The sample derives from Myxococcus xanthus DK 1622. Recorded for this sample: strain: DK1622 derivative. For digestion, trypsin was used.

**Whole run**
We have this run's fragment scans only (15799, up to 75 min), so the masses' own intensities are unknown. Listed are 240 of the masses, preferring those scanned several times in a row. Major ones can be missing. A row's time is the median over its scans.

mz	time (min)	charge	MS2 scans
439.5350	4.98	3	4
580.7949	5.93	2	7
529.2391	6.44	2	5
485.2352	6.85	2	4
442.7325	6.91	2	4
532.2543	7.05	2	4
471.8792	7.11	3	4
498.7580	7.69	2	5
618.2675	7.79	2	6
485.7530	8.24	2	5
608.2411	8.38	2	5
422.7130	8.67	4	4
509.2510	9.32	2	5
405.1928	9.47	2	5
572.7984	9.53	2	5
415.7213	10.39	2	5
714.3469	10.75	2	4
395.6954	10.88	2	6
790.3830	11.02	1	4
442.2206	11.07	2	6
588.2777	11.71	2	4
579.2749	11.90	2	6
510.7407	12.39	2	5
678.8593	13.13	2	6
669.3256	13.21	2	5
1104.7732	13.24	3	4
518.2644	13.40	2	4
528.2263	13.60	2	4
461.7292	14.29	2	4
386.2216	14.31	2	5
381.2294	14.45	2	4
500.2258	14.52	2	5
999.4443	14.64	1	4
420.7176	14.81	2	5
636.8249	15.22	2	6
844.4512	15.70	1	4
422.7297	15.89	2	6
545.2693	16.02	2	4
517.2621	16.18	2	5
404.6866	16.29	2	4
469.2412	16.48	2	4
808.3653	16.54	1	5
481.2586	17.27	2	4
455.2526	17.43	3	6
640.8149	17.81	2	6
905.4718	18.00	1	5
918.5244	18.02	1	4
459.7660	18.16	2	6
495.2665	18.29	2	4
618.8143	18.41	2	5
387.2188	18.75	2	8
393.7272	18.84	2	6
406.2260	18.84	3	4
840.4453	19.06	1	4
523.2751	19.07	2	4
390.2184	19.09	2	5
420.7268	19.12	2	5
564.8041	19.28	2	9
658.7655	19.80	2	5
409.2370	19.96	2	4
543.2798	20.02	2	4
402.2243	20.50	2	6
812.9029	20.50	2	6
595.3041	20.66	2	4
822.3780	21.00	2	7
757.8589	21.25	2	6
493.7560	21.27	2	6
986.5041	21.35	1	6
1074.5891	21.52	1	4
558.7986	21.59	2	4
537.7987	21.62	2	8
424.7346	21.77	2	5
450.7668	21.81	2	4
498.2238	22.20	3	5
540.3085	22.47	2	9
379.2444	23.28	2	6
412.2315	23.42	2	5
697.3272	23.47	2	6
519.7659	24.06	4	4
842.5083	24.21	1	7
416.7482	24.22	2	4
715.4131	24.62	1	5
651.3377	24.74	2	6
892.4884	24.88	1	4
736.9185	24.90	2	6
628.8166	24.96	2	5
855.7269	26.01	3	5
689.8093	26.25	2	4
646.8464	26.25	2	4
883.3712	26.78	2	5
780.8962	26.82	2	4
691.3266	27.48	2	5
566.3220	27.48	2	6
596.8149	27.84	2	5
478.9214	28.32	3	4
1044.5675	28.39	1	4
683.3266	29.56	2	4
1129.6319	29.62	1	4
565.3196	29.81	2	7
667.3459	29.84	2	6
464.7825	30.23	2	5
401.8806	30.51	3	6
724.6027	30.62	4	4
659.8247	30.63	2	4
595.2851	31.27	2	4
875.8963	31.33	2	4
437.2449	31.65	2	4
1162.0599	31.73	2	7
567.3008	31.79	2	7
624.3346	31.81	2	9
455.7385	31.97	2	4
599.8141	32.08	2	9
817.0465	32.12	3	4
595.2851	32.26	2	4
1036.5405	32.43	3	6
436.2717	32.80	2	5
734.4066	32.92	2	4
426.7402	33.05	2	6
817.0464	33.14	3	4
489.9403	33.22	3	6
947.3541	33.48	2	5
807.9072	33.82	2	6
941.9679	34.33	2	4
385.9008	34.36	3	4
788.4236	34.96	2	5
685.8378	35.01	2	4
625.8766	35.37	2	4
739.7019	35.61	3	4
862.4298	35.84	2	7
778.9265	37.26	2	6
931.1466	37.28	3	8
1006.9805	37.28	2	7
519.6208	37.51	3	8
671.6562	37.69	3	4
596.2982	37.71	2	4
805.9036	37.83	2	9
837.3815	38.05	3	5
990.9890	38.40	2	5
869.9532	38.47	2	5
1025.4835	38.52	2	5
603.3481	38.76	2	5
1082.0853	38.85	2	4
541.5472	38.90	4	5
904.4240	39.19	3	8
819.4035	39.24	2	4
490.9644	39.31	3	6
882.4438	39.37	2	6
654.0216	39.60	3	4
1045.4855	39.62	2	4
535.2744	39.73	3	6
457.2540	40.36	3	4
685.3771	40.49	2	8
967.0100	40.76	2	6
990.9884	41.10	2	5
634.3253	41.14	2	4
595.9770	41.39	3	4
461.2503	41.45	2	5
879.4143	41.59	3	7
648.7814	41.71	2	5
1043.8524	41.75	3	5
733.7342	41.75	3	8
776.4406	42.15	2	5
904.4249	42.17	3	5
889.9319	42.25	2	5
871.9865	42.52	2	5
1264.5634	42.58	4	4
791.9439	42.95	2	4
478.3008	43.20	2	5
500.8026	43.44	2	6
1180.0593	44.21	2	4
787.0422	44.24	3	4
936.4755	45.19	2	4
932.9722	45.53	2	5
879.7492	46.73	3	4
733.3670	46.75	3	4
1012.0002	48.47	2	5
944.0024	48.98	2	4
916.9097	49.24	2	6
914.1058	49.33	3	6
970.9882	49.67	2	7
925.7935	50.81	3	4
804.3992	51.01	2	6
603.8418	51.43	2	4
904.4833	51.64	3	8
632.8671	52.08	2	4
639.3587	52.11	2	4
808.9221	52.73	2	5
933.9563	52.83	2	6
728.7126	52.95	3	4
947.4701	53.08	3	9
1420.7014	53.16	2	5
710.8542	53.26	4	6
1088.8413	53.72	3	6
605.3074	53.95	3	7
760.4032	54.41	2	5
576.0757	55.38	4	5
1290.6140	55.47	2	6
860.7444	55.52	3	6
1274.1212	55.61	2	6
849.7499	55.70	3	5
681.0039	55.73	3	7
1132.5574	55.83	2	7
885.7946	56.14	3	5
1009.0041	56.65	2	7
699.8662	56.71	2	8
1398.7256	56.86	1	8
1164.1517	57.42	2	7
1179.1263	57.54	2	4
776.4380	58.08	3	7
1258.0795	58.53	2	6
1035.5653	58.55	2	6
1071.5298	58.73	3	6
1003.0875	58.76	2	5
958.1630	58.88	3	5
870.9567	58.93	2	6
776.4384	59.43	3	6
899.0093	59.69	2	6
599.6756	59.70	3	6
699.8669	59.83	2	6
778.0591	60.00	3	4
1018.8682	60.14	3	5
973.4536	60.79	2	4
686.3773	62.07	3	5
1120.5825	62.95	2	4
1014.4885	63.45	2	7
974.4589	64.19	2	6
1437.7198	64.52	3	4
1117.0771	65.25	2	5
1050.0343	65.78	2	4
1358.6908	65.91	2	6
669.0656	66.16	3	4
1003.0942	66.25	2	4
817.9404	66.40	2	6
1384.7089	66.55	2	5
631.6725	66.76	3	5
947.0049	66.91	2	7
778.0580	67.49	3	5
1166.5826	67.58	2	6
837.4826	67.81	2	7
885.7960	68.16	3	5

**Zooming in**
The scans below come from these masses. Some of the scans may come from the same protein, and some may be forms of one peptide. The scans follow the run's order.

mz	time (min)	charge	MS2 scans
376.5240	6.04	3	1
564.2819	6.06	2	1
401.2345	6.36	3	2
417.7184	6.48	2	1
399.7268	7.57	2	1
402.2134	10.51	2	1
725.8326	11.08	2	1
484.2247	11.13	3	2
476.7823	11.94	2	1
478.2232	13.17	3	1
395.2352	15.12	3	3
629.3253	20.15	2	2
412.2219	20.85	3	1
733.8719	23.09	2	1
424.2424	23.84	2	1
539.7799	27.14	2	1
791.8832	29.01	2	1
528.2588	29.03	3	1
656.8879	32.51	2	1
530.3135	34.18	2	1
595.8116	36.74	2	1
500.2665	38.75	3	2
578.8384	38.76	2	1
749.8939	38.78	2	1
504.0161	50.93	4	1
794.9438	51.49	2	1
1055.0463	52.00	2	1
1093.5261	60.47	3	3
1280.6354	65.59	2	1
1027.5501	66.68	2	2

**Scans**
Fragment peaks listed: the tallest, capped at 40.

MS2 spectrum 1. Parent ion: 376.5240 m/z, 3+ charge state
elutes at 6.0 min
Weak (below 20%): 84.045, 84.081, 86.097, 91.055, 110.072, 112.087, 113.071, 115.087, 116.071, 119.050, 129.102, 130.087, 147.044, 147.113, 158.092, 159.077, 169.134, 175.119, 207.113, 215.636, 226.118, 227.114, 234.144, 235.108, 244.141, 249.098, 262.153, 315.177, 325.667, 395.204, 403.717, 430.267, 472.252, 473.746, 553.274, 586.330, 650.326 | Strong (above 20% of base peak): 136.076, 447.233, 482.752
Assignment: YASRPGGYTR (0.99)
What each peak is: y_1 175.12; y_5 553.27; y_6 650.33; y_6 2+ 325.67; y_7 2+ 403.72; y_8 2+ 447.23; y_9 2+ 482.75; b_2 235.11; y_1-NH3 158.09; y_7-NH3 2+ 395.20; y_9-H2O 2+ 473.75; a_2 207.11; internal AS 159.08; internal SR 244.14; internal ASR 315.18; imm(R-NH3) 112.09; imm(Y) 136.08

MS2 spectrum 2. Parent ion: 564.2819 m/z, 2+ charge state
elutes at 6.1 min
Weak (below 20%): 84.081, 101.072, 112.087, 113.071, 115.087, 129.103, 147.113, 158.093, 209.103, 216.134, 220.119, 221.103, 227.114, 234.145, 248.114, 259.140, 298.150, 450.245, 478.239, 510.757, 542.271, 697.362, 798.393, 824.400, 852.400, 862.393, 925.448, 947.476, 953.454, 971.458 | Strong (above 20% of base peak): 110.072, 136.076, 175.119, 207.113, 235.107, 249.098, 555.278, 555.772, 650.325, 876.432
The same neutral mass as scan 1, in a different charge state and at about the same time. Shared peaks include scan 1's b_2, y_1 and y_6.
Assignment: YASRPGGYTR (0.90)
What each peak is: y_1 175.12; y_6 650.33; b_2 235.11; b_4 478.24; b_8 852.40; b_9 953.45; y_1-NH3 158.09; y_2-NH3 259.14; y_8-NH3 876.43; y_9-NH3 947.48; a_2 207.11; a_4 450.25; a_8 824.40; a_9 925.45; prec-H2O 2+ 555.28; prec-NH3 2+ 555.77; imm(R-NH3) 112.09; imm(Y) 136.08

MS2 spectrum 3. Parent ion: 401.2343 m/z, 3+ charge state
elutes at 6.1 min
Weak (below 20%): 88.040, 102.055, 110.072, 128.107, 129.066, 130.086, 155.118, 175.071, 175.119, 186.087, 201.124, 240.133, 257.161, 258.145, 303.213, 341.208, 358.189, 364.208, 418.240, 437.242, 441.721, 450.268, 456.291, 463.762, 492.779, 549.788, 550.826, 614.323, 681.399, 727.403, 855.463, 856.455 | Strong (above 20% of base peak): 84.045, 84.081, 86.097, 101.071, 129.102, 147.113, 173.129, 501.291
Assignment: TVKDRDVLQK (0.99)
What each peak is: y_1 147.11; y_7 2+ 437.24; y_8 2+ 501.29; y_9 2+ 550.83; b_2 201.12; b_6 2+ 358.19; y_1-H2O 129.10; y_1-NH3 130.09; y_2-H2O 257.16; y_2-NH3 258.15; y_7-H2O 855.46; y_7-NH3 856.46; y_8-NH3 2+ 492.78; a_2 173.13; imm(Q-NH3) 84.05; imm(K-NH3) 84.08; imm(L/I) 86.10; imm(D) 88.04; imm(Q) 101.07

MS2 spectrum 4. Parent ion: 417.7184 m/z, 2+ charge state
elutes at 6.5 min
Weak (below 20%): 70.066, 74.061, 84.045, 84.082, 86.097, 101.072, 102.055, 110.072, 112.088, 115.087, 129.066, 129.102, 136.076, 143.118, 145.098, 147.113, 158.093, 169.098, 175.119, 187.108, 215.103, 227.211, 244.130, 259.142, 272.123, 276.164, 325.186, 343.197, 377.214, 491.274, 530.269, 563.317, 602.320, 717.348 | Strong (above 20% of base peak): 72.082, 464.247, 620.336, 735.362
Assignment: VDGVSTTR (0.99)
What each peak is: y_1 175.12; y_2 276.16; y_3 377.21; y_4 464.25; y_5 563.32; y_6 620.34; y_7 735.36; b_2 215.10; b_3 272.12; y_1-NH3 158.09; y_2-NH3 259.14; y_6-H2O 602.32; y_7-H2O 717.35; a_2 187.11; a_3 244.13; imm(V) 72.08; imm(T) 74.06; imm(R-NH3) 112.09

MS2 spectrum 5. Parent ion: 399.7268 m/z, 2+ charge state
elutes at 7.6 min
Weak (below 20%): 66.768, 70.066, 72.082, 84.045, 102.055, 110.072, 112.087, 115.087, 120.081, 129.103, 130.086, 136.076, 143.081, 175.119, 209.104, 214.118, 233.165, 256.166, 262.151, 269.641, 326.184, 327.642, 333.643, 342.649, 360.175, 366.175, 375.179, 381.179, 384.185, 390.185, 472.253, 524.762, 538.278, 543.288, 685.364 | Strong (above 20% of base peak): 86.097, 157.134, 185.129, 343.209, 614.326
Assignment: LAAAEPAR (0.99)
What each peak is: y_1 175.12; y_3 343.21; y_4 472.25; y_5 543.29; y_6 614.33; y_7 685.36; b_2 185.13; b_3 256.17; y_3-NH3 326.18; a_2 157.13; internal AA-CO 115.09; internal AA 143.08; internal AAA 214.12; imm(P) 70.07; imm(E-H2O) 84.05; imm(L/I) 86.10; imm(E) 102.06; imm(R-NH3) 112.09

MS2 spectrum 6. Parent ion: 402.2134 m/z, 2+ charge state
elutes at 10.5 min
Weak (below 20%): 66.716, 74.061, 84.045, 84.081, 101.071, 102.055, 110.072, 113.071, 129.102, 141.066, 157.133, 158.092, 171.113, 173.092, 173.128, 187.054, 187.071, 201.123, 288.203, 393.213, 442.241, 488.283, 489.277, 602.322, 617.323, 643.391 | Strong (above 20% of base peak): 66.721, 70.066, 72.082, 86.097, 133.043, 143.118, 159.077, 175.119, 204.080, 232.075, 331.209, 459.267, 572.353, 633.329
Assignment: C(cam)AIQGVR (0.99)
What each peak is: y_1 175.12; y_3 331.21; y_4 459.27; y_5 572.35; y_6 643.39; b_2 232.08; y_1-NH3 158.09; y_4-NH3 442.24; a_1 133.04; a_2 204.08; imm(V) 72.08; imm(Q-NH3) 84.05; imm(L/I) 86.10; imm(Q) 101.07

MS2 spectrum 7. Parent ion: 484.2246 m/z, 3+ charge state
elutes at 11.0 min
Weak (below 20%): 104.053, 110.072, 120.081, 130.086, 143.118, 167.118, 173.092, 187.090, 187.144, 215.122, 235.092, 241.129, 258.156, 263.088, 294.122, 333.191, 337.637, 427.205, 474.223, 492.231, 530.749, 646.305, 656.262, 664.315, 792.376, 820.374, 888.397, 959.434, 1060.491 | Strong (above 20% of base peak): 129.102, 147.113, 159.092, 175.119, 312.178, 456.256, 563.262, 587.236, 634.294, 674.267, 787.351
Assignment: KMMTATLSC(cam)DHR (0.99)
What each peak is: y_1 175.12; y_2 312.18; y_3 427.21; y_4 587.24; y_4 2+ 294.12; y_5 674.27; y_5 2+ 337.64; y_6 787.35; y_7 888.40; y_8 959.43; y_9 1060.49; y_9 2+ 530.75; b_4 492.23; b_5 563.26; b_6 664.32; y_5-H2O 656.26; b_3-H2O 2+ 187.09; b_4-H2O 474.22; b_6-H2O 646.31; internal TA 173.09; internal MM-CO 235.09; internal MM 263.09; imm(M) 104.05; imm(H) 110.07

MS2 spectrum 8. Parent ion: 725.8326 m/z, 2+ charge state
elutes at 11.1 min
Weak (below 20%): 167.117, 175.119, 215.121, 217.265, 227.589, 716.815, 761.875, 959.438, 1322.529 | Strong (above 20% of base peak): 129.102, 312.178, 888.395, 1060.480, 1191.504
The same neutral mass as scan 7, at another charge and at about the same time. The peaks in common include scan 7's y_1, y_2, y_7, y_8 and y_9.
Assignment: KMMTATLSC(cam)DHR (0.99)
What each peak is: y_1 175.12; y_2 312.18; y_7 888.40; y_8 959.44; y_9 1060.48; y_10 1191.50

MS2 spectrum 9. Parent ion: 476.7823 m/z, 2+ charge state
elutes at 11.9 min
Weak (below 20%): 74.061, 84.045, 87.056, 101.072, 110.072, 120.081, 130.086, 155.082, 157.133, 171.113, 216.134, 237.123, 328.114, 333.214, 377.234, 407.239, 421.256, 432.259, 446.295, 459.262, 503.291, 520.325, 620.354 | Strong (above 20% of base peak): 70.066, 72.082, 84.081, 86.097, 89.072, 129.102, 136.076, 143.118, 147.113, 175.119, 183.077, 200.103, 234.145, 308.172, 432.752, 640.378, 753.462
Assignment: AQIGHLVSK (0.99)
What each peak is: y_1 147.11; y_2 234.15; y_3 333.21; y_4 446.30; y_6 640.38; y_7 753.46; y_7 2+ 377.23; b_2 200.10; b_6 620.35; y_1-H2O 129.10; y_1-NH3 130.09; y_2-H2O 216.13; y_8-H2O 2+ 432.26; y_8-NH3 2+ 432.75; b_2-NH3 183.08; internal IG-CO 143.12; internal IG 171.11; internal IGH 308.17; internal GHLV 407.24; internal IGHL 421.26; imm(V) 72.08; imm(Q-NH3) 84.05; imm(K-NH3) 84.08; imm(L/I) 86.10; imm(Q) 101.07; imm(H) 110.07

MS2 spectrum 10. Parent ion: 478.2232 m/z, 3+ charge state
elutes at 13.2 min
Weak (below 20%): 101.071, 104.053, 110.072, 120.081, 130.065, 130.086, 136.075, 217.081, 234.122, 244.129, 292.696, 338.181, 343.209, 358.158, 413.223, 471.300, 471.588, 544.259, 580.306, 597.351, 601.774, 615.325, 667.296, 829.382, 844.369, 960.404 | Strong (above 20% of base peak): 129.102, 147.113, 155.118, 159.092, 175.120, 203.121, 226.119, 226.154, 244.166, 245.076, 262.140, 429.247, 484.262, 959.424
Assignment: VMDKDDNWGQPK (0.99)
What each peak is: y_1 147.11; y_2 244.17; y_4 429.25; y_5 615.33; y_8 959.42; y_9 2+ 544.26; y_10 2+ 601.77; y_11 2+ 667.30; y_1-H2O 129.10; y_1-NH3 130.09; y_2-H2O 226.15; a_2 203.12; internal QP 226.12; internal DK 244.13; imm(Q) 101.07; imm(M) 104.05; imm(W) 159.09

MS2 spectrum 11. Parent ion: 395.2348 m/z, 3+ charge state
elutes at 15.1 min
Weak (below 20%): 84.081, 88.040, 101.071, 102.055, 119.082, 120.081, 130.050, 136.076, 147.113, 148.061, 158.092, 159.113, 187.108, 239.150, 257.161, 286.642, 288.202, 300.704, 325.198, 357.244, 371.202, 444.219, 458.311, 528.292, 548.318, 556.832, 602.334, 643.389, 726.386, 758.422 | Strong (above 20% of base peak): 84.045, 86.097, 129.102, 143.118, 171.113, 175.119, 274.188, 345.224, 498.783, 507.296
Assignment: AVVRDGQLAVR (0.99)
What each peak is: y_1 175.12; y_2 274.19; y_3 345.22; y_4 458.31; y_6 643.39; y_7 758.42; y_9 2+ 507.30; y_10 2+ 556.83; b_2 171.11; b_7 726.39; y_1-NH3 158.09; y_2-NH3 257.16; y_7-NH3 2+ 371.20; y_9-NH3 2+ 498.78; y_10-NH3 2+ 548.32; a_2 143.12; imm(Q-NH3) 84.05; imm(L/I) 86.10; imm(D) 88.04; imm(Q) 101.07

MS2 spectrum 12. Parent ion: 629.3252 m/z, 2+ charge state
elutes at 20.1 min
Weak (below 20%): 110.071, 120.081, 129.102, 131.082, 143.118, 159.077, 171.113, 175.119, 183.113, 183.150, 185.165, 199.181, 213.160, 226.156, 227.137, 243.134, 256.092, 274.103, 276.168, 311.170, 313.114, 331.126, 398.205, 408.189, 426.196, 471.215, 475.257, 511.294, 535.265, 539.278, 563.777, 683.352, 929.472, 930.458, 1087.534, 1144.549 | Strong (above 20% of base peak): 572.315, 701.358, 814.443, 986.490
Assignment: LGTGDLEPAQTR (0.99)
What each peak is: y_1 175.12; y_2 276.17; y_4 475.26; y_5 572.32; y_6 701.36; y_7 814.44; y_8 929.47; y_9 986.49; y_10 1087.53; y_11 1144.55; b_2 171.11; y_6-H2O 683.35; y_10-H2O 2+ 535.27; y_11-H2O 2+ 563.78; b_4-H2O 311.17; b_5-H2O 426.20; b_6-H2O 539.28; a_2 143.12; internal GT-CO 131.08; internal GT 159.08; internal LE 243.13; internal TGD-H2O 256.09; internal TGD 274.10; internal GTGD 331.13; internal PAQT 398.21

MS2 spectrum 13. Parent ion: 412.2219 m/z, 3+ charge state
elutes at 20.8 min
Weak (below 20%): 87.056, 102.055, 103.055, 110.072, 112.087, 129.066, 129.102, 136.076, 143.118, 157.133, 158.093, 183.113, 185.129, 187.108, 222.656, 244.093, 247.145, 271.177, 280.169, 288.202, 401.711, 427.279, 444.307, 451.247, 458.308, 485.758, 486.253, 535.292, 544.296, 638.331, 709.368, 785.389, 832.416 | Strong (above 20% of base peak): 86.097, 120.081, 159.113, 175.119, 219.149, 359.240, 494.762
Assignment: FVSVNEDLRR (0.99)
What each peak is: y_1 175.12; y_3 444.31; y_3 2+ 222.66; y_4 2+ 280.17; y_6 2+ 401.71; y_7 2+ 451.25; y_8 2+ 494.76; y_9 2+ 544.30; b_2 247.15; y_1-NH3 158.09; y_3-NH3 427.28; y_6-NH3 785.39; y_8-H2O 2+ 485.76; y_8-NH3 2+ 486.25; y_9-H2O 2+ 535.29; a_2 219.15; internal VS-CO 159.11; internal VS 187.11; internal NE 244.09; imm(L/I) 86.10; imm(N) 87.06; imm(E) 102.06; imm(R-NH3) 112.09; imm(F) 120.08

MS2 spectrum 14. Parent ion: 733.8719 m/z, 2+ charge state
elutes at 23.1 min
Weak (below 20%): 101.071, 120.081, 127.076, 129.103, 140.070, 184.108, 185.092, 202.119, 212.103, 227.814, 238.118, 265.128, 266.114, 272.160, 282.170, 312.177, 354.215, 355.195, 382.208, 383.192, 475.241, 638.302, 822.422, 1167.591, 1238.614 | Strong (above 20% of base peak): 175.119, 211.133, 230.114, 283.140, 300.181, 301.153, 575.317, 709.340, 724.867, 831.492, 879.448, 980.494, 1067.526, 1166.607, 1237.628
Assignment: QTAVSTGLAYYHR (0.99)
What each peak is: y_1 175.12; y_2 312.18; y_3 475.24; y_4 638.30; y_5 709.34; y_6 822.42; y_7 879.45; y_8 980.49; y_9 1067.53; y_11 1237.63; b_2 230.11; b_3 301.15; b_2-H2O 212.10; b_3-H2O 283.14; b_4-H2O 382.21; b_4-NH3 383.19; a_1 101.07; a_2 202.12; prec-H2O 2+ 724.87; internal TAV 272.16

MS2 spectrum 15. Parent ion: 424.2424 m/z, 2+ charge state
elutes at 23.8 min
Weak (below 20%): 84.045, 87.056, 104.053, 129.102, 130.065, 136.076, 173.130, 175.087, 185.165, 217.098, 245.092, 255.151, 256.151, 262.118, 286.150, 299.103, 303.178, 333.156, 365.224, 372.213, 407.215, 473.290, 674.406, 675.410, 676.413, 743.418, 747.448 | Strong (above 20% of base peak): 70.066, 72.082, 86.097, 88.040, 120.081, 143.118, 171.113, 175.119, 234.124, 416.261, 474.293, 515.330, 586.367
Assignment: NFAVIQR (0.99)
What each peak is: y_1 175.12; y_2 303.18; y_3 416.26; y_4 515.33; y_5 586.37; b_2 262.12; b_3 333.16; y_2-NH3 286.15; b_2-NH3 245.09; a_1 87.06; a_2 234.12; internal AV-CO 143.12; internal AV 171.11; imm(V) 72.08; imm(Q-NH3) 84.05; imm(L/I) 86.10; imm(F) 120.08

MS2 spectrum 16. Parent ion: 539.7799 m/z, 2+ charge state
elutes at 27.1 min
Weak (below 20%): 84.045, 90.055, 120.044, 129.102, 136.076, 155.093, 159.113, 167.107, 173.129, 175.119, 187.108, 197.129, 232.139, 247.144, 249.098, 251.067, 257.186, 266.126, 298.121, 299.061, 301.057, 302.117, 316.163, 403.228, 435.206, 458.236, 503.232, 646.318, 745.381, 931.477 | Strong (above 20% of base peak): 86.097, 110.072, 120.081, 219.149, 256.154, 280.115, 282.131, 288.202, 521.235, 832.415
Relative to scan 13, this peptide measures about 156.10 Da lighter. Recurring here: that scan's b_2 and y_1. Moved by the same mass: that scan's y_3 to 288.20 (y_2 here).
Assignment: FVSVNEDLR (0.99)
What each peak is: y_1 175.12; y_2 288.20; y_3 403.23; y_5 646.32; y_6 745.38; y_7 832.42; y_8 931.48; b_2 247.14; b_3-H2O 316.16; a_2 219.15; internal VS-CO 159.11; internal VS 187.11; imm(E-H2O) 84.05; imm(L/I) 86.10; imm(F) 120.08

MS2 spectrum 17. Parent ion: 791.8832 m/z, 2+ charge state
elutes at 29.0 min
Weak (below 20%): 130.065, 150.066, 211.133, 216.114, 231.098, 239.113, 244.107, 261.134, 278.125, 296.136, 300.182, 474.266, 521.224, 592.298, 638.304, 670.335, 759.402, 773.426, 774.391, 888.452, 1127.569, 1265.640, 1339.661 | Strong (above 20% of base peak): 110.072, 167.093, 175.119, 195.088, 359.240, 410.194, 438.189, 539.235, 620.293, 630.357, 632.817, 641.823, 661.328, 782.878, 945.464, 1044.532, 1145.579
Assignment: GWGHTVGEEGVDALR (0.99)
What each peak is: y_1 175.12; y_3 359.24; y_4 474.27; y_6 630.36; y_7 759.40; y_9 945.46; y_10 1044.53; y_11 1145.58; y_12 2+ 641.82; y_13 1339.66; y_13 2+ 670.34; b_2 244.11; b_4 438.19; b_5 539.24; b_6 638.30; y_11-H2O 1127.57; y_12-H2O 2+ 632.82; y_13-H2O 2+ 661.33; b_5-H2O 521.22; b_6-H2O 620.29; a_2 216.11; a_4 410.19; prec-H2O 2+ 782.88; internal GH-CO 167.09; internal GH 195.09; internal HT 239.11; internal GHT-H2O 278.13; internal GHT 296.14; imm(H) 110.07

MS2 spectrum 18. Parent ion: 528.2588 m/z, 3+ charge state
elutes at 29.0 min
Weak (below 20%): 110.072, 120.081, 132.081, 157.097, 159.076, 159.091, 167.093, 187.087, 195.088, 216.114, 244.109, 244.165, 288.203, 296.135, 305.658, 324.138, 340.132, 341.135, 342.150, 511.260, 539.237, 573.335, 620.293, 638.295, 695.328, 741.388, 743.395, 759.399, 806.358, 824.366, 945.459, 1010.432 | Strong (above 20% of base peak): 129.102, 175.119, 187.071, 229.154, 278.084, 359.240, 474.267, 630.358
The same neutral mass as scan 17, at another charge and at about the same time. The peaks in common include scan 17's b_2, b_5, y_1, y_3, y_4, y_6, y_7 and y_9.
Assignment: GWGHTVGEEGVDALR (0.99)
What each peak is: y_1 175.12; y_2 288.20; y_3 359.24; y_4 474.27; y_5 573.34; y_6 630.36; y_7 759.40; y_9 945.46; b_2 244.11; b_5 539.24; b_7 695.33; b_8 824.37; b_10 1010.43; y_7-H2O 741.39; b_6-H2O 620.29; b_8-H2O 806.36; a_2 216.11; internal VG-CO 129.10; internal VG 157.10; internal GE-CO 159.08; internal GH-CO 167.09; internal GE 187.07; internal GH 195.09; internal GHT 296.14; imm(H) 110.07; imm(W) 159.09

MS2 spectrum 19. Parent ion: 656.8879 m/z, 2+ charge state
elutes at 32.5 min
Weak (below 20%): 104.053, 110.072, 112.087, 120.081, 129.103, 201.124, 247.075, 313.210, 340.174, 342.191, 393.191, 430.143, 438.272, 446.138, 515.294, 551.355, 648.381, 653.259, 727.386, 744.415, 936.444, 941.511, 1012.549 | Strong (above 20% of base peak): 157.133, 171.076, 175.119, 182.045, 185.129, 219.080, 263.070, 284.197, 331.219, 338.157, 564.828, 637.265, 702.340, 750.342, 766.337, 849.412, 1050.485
Assignment: AIVATLGAIGDRR (0.90)
What each peak is: y_1 175.12; y_2 331.22; y_7 744.42; y_10 2+ 515.29; y_11 2+ 564.83; b_2 185.13; b_3 284.20; y_2-H2O 313.21; y_7-NH3 727.39; y_9-NH3 941.51; y_10-NH3 1012.55; b_5-H2O 438.27; b_6-H2O 551.36; a_2 157.13; prec-NH3 2+ 648.38; imm(R-NH3) 112.09

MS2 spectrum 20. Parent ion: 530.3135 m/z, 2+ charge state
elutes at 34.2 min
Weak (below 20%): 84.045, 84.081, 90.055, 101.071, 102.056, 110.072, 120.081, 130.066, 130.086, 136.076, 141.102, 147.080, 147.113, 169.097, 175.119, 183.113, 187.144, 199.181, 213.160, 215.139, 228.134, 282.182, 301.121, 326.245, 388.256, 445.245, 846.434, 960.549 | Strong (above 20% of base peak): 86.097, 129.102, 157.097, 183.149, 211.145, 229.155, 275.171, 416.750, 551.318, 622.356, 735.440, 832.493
Assignment: VGAPIAYIGAK (0.99)
What each peak is: y_1 147.11; y_3 275.17; y_4 388.26; y_5 551.32; y_6 622.36; y_7 735.44; y_8 832.49; y_8 2+ 416.75; y_10 960.55; b_2 157.10; b_3 228.13; y_1-NH3 130.09; a_2 129.10; internal AP-CO 141.10; internal AP 169.10; internal PI-CO 183.15; internal PI 211.15; internal API 282.18; internal PIAY 445.25; imm(K-NH3) 84.08; imm(L/I) 86.10; imm(Y) 136.08

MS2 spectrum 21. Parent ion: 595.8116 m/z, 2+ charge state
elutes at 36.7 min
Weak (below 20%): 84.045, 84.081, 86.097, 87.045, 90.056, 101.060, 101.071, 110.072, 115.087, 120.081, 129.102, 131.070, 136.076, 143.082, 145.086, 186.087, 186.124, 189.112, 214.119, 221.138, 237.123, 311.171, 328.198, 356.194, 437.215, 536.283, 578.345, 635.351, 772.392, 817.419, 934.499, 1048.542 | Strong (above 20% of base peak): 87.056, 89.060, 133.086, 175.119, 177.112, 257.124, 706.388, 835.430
Assignment: AANVEAVVFDR (0.99)
What each peak is: y_1 175.12; y_3 437.22; y_4 536.28; y_5 635.35; y_6 706.39; y_7 835.43; y_8 934.50; y_9 1048.54; b_2 143.08; b_3 257.12; b_4 356.19; y_7-H2O 817.42; a_2 115.09; a_4 328.20; imm(E-H2O) 84.05; imm(N) 87.06; imm(F) 120.08

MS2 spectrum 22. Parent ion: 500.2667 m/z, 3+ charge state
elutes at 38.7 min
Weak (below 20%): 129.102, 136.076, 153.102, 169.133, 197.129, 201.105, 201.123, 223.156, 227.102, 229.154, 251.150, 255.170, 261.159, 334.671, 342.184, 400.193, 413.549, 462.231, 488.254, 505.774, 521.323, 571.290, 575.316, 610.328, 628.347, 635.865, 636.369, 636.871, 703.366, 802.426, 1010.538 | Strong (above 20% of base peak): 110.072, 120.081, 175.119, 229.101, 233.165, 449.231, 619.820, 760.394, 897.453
Assignment: FLPMLHGQLGTER (0.99)
What each peak is: y_1 175.12; y_4 462.23; y_5 575.32; y_6 703.37; y_7 760.39; y_8 897.45; y_8 2+ 449.23; y_9 1010.54; y_9 2+ 505.77; y_10 2+ 571.29; y_11 2+ 619.82; y_11 3+ 413.55; b_2 261.16; a_2 233.17; internal PM-CO 201.11; internal LH-CO 223.16; internal PM 229.10; internal LH 251.15; internal LPM 342.18; imm(H) 110.07; imm(F) 120.08

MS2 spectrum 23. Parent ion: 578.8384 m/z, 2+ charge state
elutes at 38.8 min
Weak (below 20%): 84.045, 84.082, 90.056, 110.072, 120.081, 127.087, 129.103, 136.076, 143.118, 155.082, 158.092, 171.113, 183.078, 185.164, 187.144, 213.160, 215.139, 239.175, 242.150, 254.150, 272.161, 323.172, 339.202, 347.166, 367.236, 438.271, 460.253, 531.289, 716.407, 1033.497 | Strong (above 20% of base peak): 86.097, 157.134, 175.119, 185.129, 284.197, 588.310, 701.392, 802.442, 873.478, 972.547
Against scan 19, the neutral mass is about 156.10 Da lighter. Recurring here: that scan's b_2, b_3 and y_1. Shifted by that mass: that scan's y_7 to 588.31 (y_6 here).
Assignment: AIVATLGAIGDR (0.99)
What each peak is: y_1 175.12; y_3 347.17; y_4 460.25; y_5 531.29; y_6 588.31; y_7 701.39; y_8 802.44; y_9 873.48; y_10 972.55; b_2 185.13; b_3 284.20; y_1-NH3 158.09; b_5-H2O 438.27; a_2 157.13; internal VA-CO 143.12; internal VA 171.11; internal IV-CO 185.16; internal TL-CO 187.14; internal IV 213.16; internal TL 215.14; internal LGA 242.15; internal VAT-H2O 254.15; internal VAT 272.16; imm(L/I) 86.10

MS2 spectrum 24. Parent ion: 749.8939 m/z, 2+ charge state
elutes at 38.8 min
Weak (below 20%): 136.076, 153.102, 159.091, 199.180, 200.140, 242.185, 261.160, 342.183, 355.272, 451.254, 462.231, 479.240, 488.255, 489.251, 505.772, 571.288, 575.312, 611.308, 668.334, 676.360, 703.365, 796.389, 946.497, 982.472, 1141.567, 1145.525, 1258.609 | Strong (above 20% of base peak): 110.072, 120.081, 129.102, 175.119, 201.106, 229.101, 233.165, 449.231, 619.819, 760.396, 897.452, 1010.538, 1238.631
Same neutral mass as scan 22, at another charge and at about the same time. Shared peaks include scan 22's y_5, y_7, y_8, y_8 2+, y_9, y_9 2+, y_10 2+ and y_11 2+.
Assignment: FLPMLHGQLGTER (0.99)
What each peak is: y_1 175.12; y_4 462.23; y_5 575.31; y_7 760.40; y_8 897.45; y_8 2+ 449.23; y_9 1010.54; y_9 2+ 505.77; y_10 1141.57; y_10 2+ 571.29; y_11 1238.63; y_11 2+ 619.82; y_12 2+ 676.36; b_2 261.16; b_4 489.25; y_11-NH3 2+ 611.31; a_2 233.17; internal PM-CO 201.11; internal PM 229.10; internal LPM 342.18; internal PMLH 479.24; imm(H) 110.07; imm(F) 120.08

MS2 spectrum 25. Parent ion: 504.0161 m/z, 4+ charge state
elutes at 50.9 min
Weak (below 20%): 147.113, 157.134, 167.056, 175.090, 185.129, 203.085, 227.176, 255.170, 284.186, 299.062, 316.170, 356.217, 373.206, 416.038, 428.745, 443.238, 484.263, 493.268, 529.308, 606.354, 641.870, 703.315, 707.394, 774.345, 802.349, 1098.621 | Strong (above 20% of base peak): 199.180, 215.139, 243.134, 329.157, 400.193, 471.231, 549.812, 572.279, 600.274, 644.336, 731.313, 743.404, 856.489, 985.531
Assignment: RGDAAEMALLELVDRPEK (0.99)
What each peak is: y_1 147.11; y_3 373.21; y_4 529.31; y_5 644.34; y_6 743.40; y_7 856.49; y_7 2+ 428.75; y_8 985.53; y_8 2+ 493.27; y_9 1098.62; y_9 2+ 549.81; y_10 2+ 606.35; y_11 2+ 641.87; y_12 2+ 707.39; b_3 329.16; b_4 400.19; b_5 471.23; b_6 600.27; b_7 731.31; b_8 802.35; y_8-H2O 2+ 484.26; a_5 443.24; a_6 572.28; a_7 703.32; internal AL-CO 157.13; internal MA-CO 175.09; internal AL 185.13; internal LL-CO 199.18; internal MA 203.09; internal LE-CO 215.14; internal LL 227.18; internal LE 243.13; internal MAL 316.17; internal LLE 356.22

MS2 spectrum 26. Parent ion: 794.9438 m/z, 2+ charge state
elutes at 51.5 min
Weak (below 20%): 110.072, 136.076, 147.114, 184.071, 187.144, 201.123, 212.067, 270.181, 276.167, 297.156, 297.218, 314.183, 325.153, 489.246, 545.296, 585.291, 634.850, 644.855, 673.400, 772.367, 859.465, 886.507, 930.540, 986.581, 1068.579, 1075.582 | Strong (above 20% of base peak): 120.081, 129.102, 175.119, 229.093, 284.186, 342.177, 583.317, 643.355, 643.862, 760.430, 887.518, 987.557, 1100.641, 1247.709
Assignment: NNIFIGGLSSQALVR (0.99)
What each peak is: y_1 175.12; y_6 673.40; y_7 760.43; y_9 930.54; y_10 987.56; y_11 1100.64; y_12 1247.71; b_2 229.09; b_3 342.18; b_4 489.25; b_2-NH3 212.07; b_3-NH3 325.15; a_3 314.18; internal LS 201.12; imm(F) 120.08

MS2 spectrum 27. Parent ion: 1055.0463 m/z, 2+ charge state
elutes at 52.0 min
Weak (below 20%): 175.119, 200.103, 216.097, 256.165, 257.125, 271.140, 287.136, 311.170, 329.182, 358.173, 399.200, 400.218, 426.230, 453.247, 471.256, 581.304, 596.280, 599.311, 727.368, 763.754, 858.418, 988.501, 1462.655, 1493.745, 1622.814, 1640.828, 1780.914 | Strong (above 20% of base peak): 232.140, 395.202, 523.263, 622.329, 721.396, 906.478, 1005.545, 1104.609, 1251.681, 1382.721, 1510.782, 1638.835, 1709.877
Assignment: LSQAAQQMFVVGQVVQYGR (0.99)
What each peak is: y_1 175.12; y_2 232.14; y_3 395.20; y_4 523.26; y_5 622.33; y_6 721.40; y_8 906.48; y_9 1005.55; y_10 1104.61; y_11 1251.68; y_12 1382.72; y_13 1510.78; y_14 1638.84; y_15 1709.88; y_16 1780.91; b_3 329.18; b_4 400.22; b_5 471.26; b_6 599.31; b_7 727.37; b_8 858.42; y_13-NH3 1493.75; b_3-H2O 311.17; b_5-H2O 453.25; b_6-H2O 581.30; internal QA 200.10; internal SQ 216.10; internal VVG 256.17; internal QQ 257.13; internal QAA 271.14; internal SQA 287.14; internal SQAA 358.17; internal QAAQ 399.20

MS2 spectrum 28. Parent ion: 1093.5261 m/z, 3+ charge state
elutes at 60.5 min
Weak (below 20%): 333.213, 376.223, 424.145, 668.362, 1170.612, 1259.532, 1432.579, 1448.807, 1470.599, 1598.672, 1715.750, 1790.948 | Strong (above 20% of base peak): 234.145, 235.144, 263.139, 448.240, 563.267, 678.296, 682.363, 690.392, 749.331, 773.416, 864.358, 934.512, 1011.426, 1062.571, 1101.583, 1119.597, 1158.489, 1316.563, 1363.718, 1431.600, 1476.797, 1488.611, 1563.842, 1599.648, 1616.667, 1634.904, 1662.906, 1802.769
Assignment: VYLTGRPFQGPFLSVQGDGTFFDADDDVSK (0.99)
What each peak is: y_2 234.15; y_3 333.21; y_4 448.24; y_5 563.27; y_6 678.30; y_7 749.33; y_8 864.36; y_9 1011.43; y_10 1158.49; y_11 1259.53; y_12 1316.56; y_13 1431.60; y_14 1488.61; y_15 1616.67; y_16 1715.75; y_17 1802.77; b_2 263.14; b_3 376.22; b_6 690.39; b_8 934.51; b_9 1062.57; b_10 1119.60; b_12 1363.72; b_12 2+ 682.36; b_13 1476.80; b_14 1563.84; b_15 1662.91; b_16 1790.95; y_14-H2O 1470.60; y_15-H2O 1598.67; y_15-NH3 1599.65; b_10-H2O 1101.58; b_14-H2O 2+ 773.42; a_2 235.14; a_13 1448.81; a_15 1634.90

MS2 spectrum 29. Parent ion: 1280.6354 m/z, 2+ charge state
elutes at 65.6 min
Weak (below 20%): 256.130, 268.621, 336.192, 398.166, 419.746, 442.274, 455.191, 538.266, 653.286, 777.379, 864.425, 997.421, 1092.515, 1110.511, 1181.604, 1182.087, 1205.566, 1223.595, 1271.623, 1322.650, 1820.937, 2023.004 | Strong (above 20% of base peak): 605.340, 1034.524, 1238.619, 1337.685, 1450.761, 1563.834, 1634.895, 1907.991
Assignment: PTGPGGADSGEALLVGFGLSGDYGPLR (0.90)
What each peak is: y_4 442.27; y_5 605.34; y_7 777.38; y_8 864.43; y_10 1034.52; y_11 1181.60; y_12 1238.62; y_13 1337.69; y_14 1450.76; y_15 1563.83; y_16 1634.90; y_18 1820.94; y_19 1907.99; y_20 2023.00; b_3 256.13; b_7 538.27; b_8 653.29; b_12 997.42; b_13 1110.51; b_14 1223.60; b_15 1322.65; b_13-H2O 1092.52; b_14-H2O 1205.57; prec-H2O 2+ 1271.62; internal PGGAD 398.17

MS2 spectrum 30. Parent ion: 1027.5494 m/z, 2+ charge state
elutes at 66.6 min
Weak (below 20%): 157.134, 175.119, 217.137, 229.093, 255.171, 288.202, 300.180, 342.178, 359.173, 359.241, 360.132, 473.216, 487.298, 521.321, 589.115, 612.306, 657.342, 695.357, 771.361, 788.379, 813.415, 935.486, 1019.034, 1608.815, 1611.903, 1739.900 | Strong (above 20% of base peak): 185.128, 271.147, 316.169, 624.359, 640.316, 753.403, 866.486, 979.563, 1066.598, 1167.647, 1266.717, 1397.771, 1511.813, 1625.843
Assignment: LAMLNNMVTSLLEHQAIR (0.99)
What each peak is: y_1 175.12; y_2 288.20; y_3 359.24; y_4 487.30; y_5 624.36; y_6 753.40; y_7 866.49; y_8 979.56; y_9 1066.60; y_10 1167.65; y_11 1266.72; y_12 1397.77; y_13 1511.81; y_14 1625.84; y_16 2+ 935.49; b_2 185.13; b_3 316.17; b_6 657.34; b_7 788.38; y_14-NH3 1608.82; b_6-NH3 640.32; b_7-NH3 771.36; a_2 157.13; prec-NH3 2+ 1019.03; internal NN 229.09; internal LNN 342.18; internal MLN 359.17; internal NNM 360.13; internal MLNN 473.22

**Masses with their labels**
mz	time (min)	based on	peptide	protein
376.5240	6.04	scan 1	YASRPGGYTR	rplQ
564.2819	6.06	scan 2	YASRPGGYTR	rplQ
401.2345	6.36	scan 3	TVKDRDVLQK	rplQ
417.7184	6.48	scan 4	VDGVSTTR	Pilus biogenesis operon protein (Q1DFE4)
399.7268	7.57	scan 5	LAAAEPAR	PBS lyase HEAT-like repeat protein (Q1DCG9)
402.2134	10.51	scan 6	C(cam)AIQGVR	Pilus biogenesis operon protein (Q1DFE4)
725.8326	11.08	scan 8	KMMTATLSC(cam)DHR	pdhC
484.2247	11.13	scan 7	KMMTATLSC(cam)DHR	pdhC
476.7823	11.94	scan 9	AQIGHLVSK	Pilus biogenesis operon protein (Q1DFE4)
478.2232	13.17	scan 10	VMDKDDNWGQPK	Pilus biogenesis operon protein (Q1DFE4)
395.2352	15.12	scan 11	AVVRDGQLAVR	pdhC
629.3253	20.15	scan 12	LGTGDLEPAQTR	Pilus biogenesis operon protein (Q1DFE4)
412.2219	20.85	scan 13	FVSVNEDLRR	PBS lyase HEAT-like repeat protein (Q1DCG9)
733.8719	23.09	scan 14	QTAVSTGLAYYHR	Pilus biogenesis operon protein (Q1DFE4)
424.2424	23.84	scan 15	NFAVIQR	Pilus biogenesis operon protein (Q1DFE4)
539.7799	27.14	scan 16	FVSVNEDLR	PBS lyase HEAT-like repeat protein (Q1DCG9)
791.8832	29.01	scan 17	GWGHTVGEEGVDALR	Transporter (Q1CWY2)
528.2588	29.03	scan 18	GWGHTVGEEGVDALR	Transporter (Q1CWY2)
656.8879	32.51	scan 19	AIVATLGAIGDRR	PBS lyase HEAT-like repeat protein (Q1DCG9)
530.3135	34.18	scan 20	VGAPIAYIGAK	pdhC
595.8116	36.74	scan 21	AANVEAVVFDR	rplR
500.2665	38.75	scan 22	FLPMLHGQLGTER	PBS lyase HEAT-like repeat protein (Q1DCG9)
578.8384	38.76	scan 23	AIVATLGAIGDR	PBS lyase HEAT-like repeat protein (Q1DCG9)
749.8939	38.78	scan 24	FLPMLHGQLGTER	PBS lyase HEAT-like repeat protein (Q1DCG9)
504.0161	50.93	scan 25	RGDAAEMALLELVDRPEK	rplQ
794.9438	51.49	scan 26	NNIFIGGLSSQALVR	Lipoprotein (Q1DAB2)
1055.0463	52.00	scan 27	LSQAAQQMFVVGQVVQYGR	Pilus biogenesis operon protein (Q1DFE4)
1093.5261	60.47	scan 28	VYLTGRPFQGPFLSVQGDGTFFDADDDVSK	Outer membrane protein beta-barrel domain-containing protein (Q1D1M2)
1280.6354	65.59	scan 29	PTGPGGADSGEALLVGFGLSGDYGPLR	TonB-dependent receptor (Q1DEY6)
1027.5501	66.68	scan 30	LAMLNNMVTSLLEHQAIR	rplQ

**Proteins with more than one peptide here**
- Scans 1, 2, 3, 25 and 30: 4 peptides of Large ribosomal subunit protein bL17 (rplQ, Q1D747). These scans cover residues 18-35, 69-78, 87-96 and 104-121 of its 139 residues.
- Scans 4, 6, 9, 10, 12, 14, 15 and 27: 8 peptides of Pilus biogenesis operon protein (MXAN_0355, Q1DFE4). These scans cover residues 70-78, 128-134, 169-187, 217-224, 362-373, 402-420 and 466-478 of its 538 residues.
- Scans 5, 13, 16, 19, 22, 23 and 24: 6 peptides of PBS lyase HEAT-like repeat protein (MXAN_1397, Q1DCG9). These scans cover residues 60-72, 115-127, 375-382 and 514-523 of its 531 residues.
- Scans 7, 8, 11 and 20: 3 peptides of Acetyltransferase component of pyruvate dehydrogenase complex (pdhC, Q1D8Y6). These scans cover residues 69-79 and 479-501 of its 527 residues.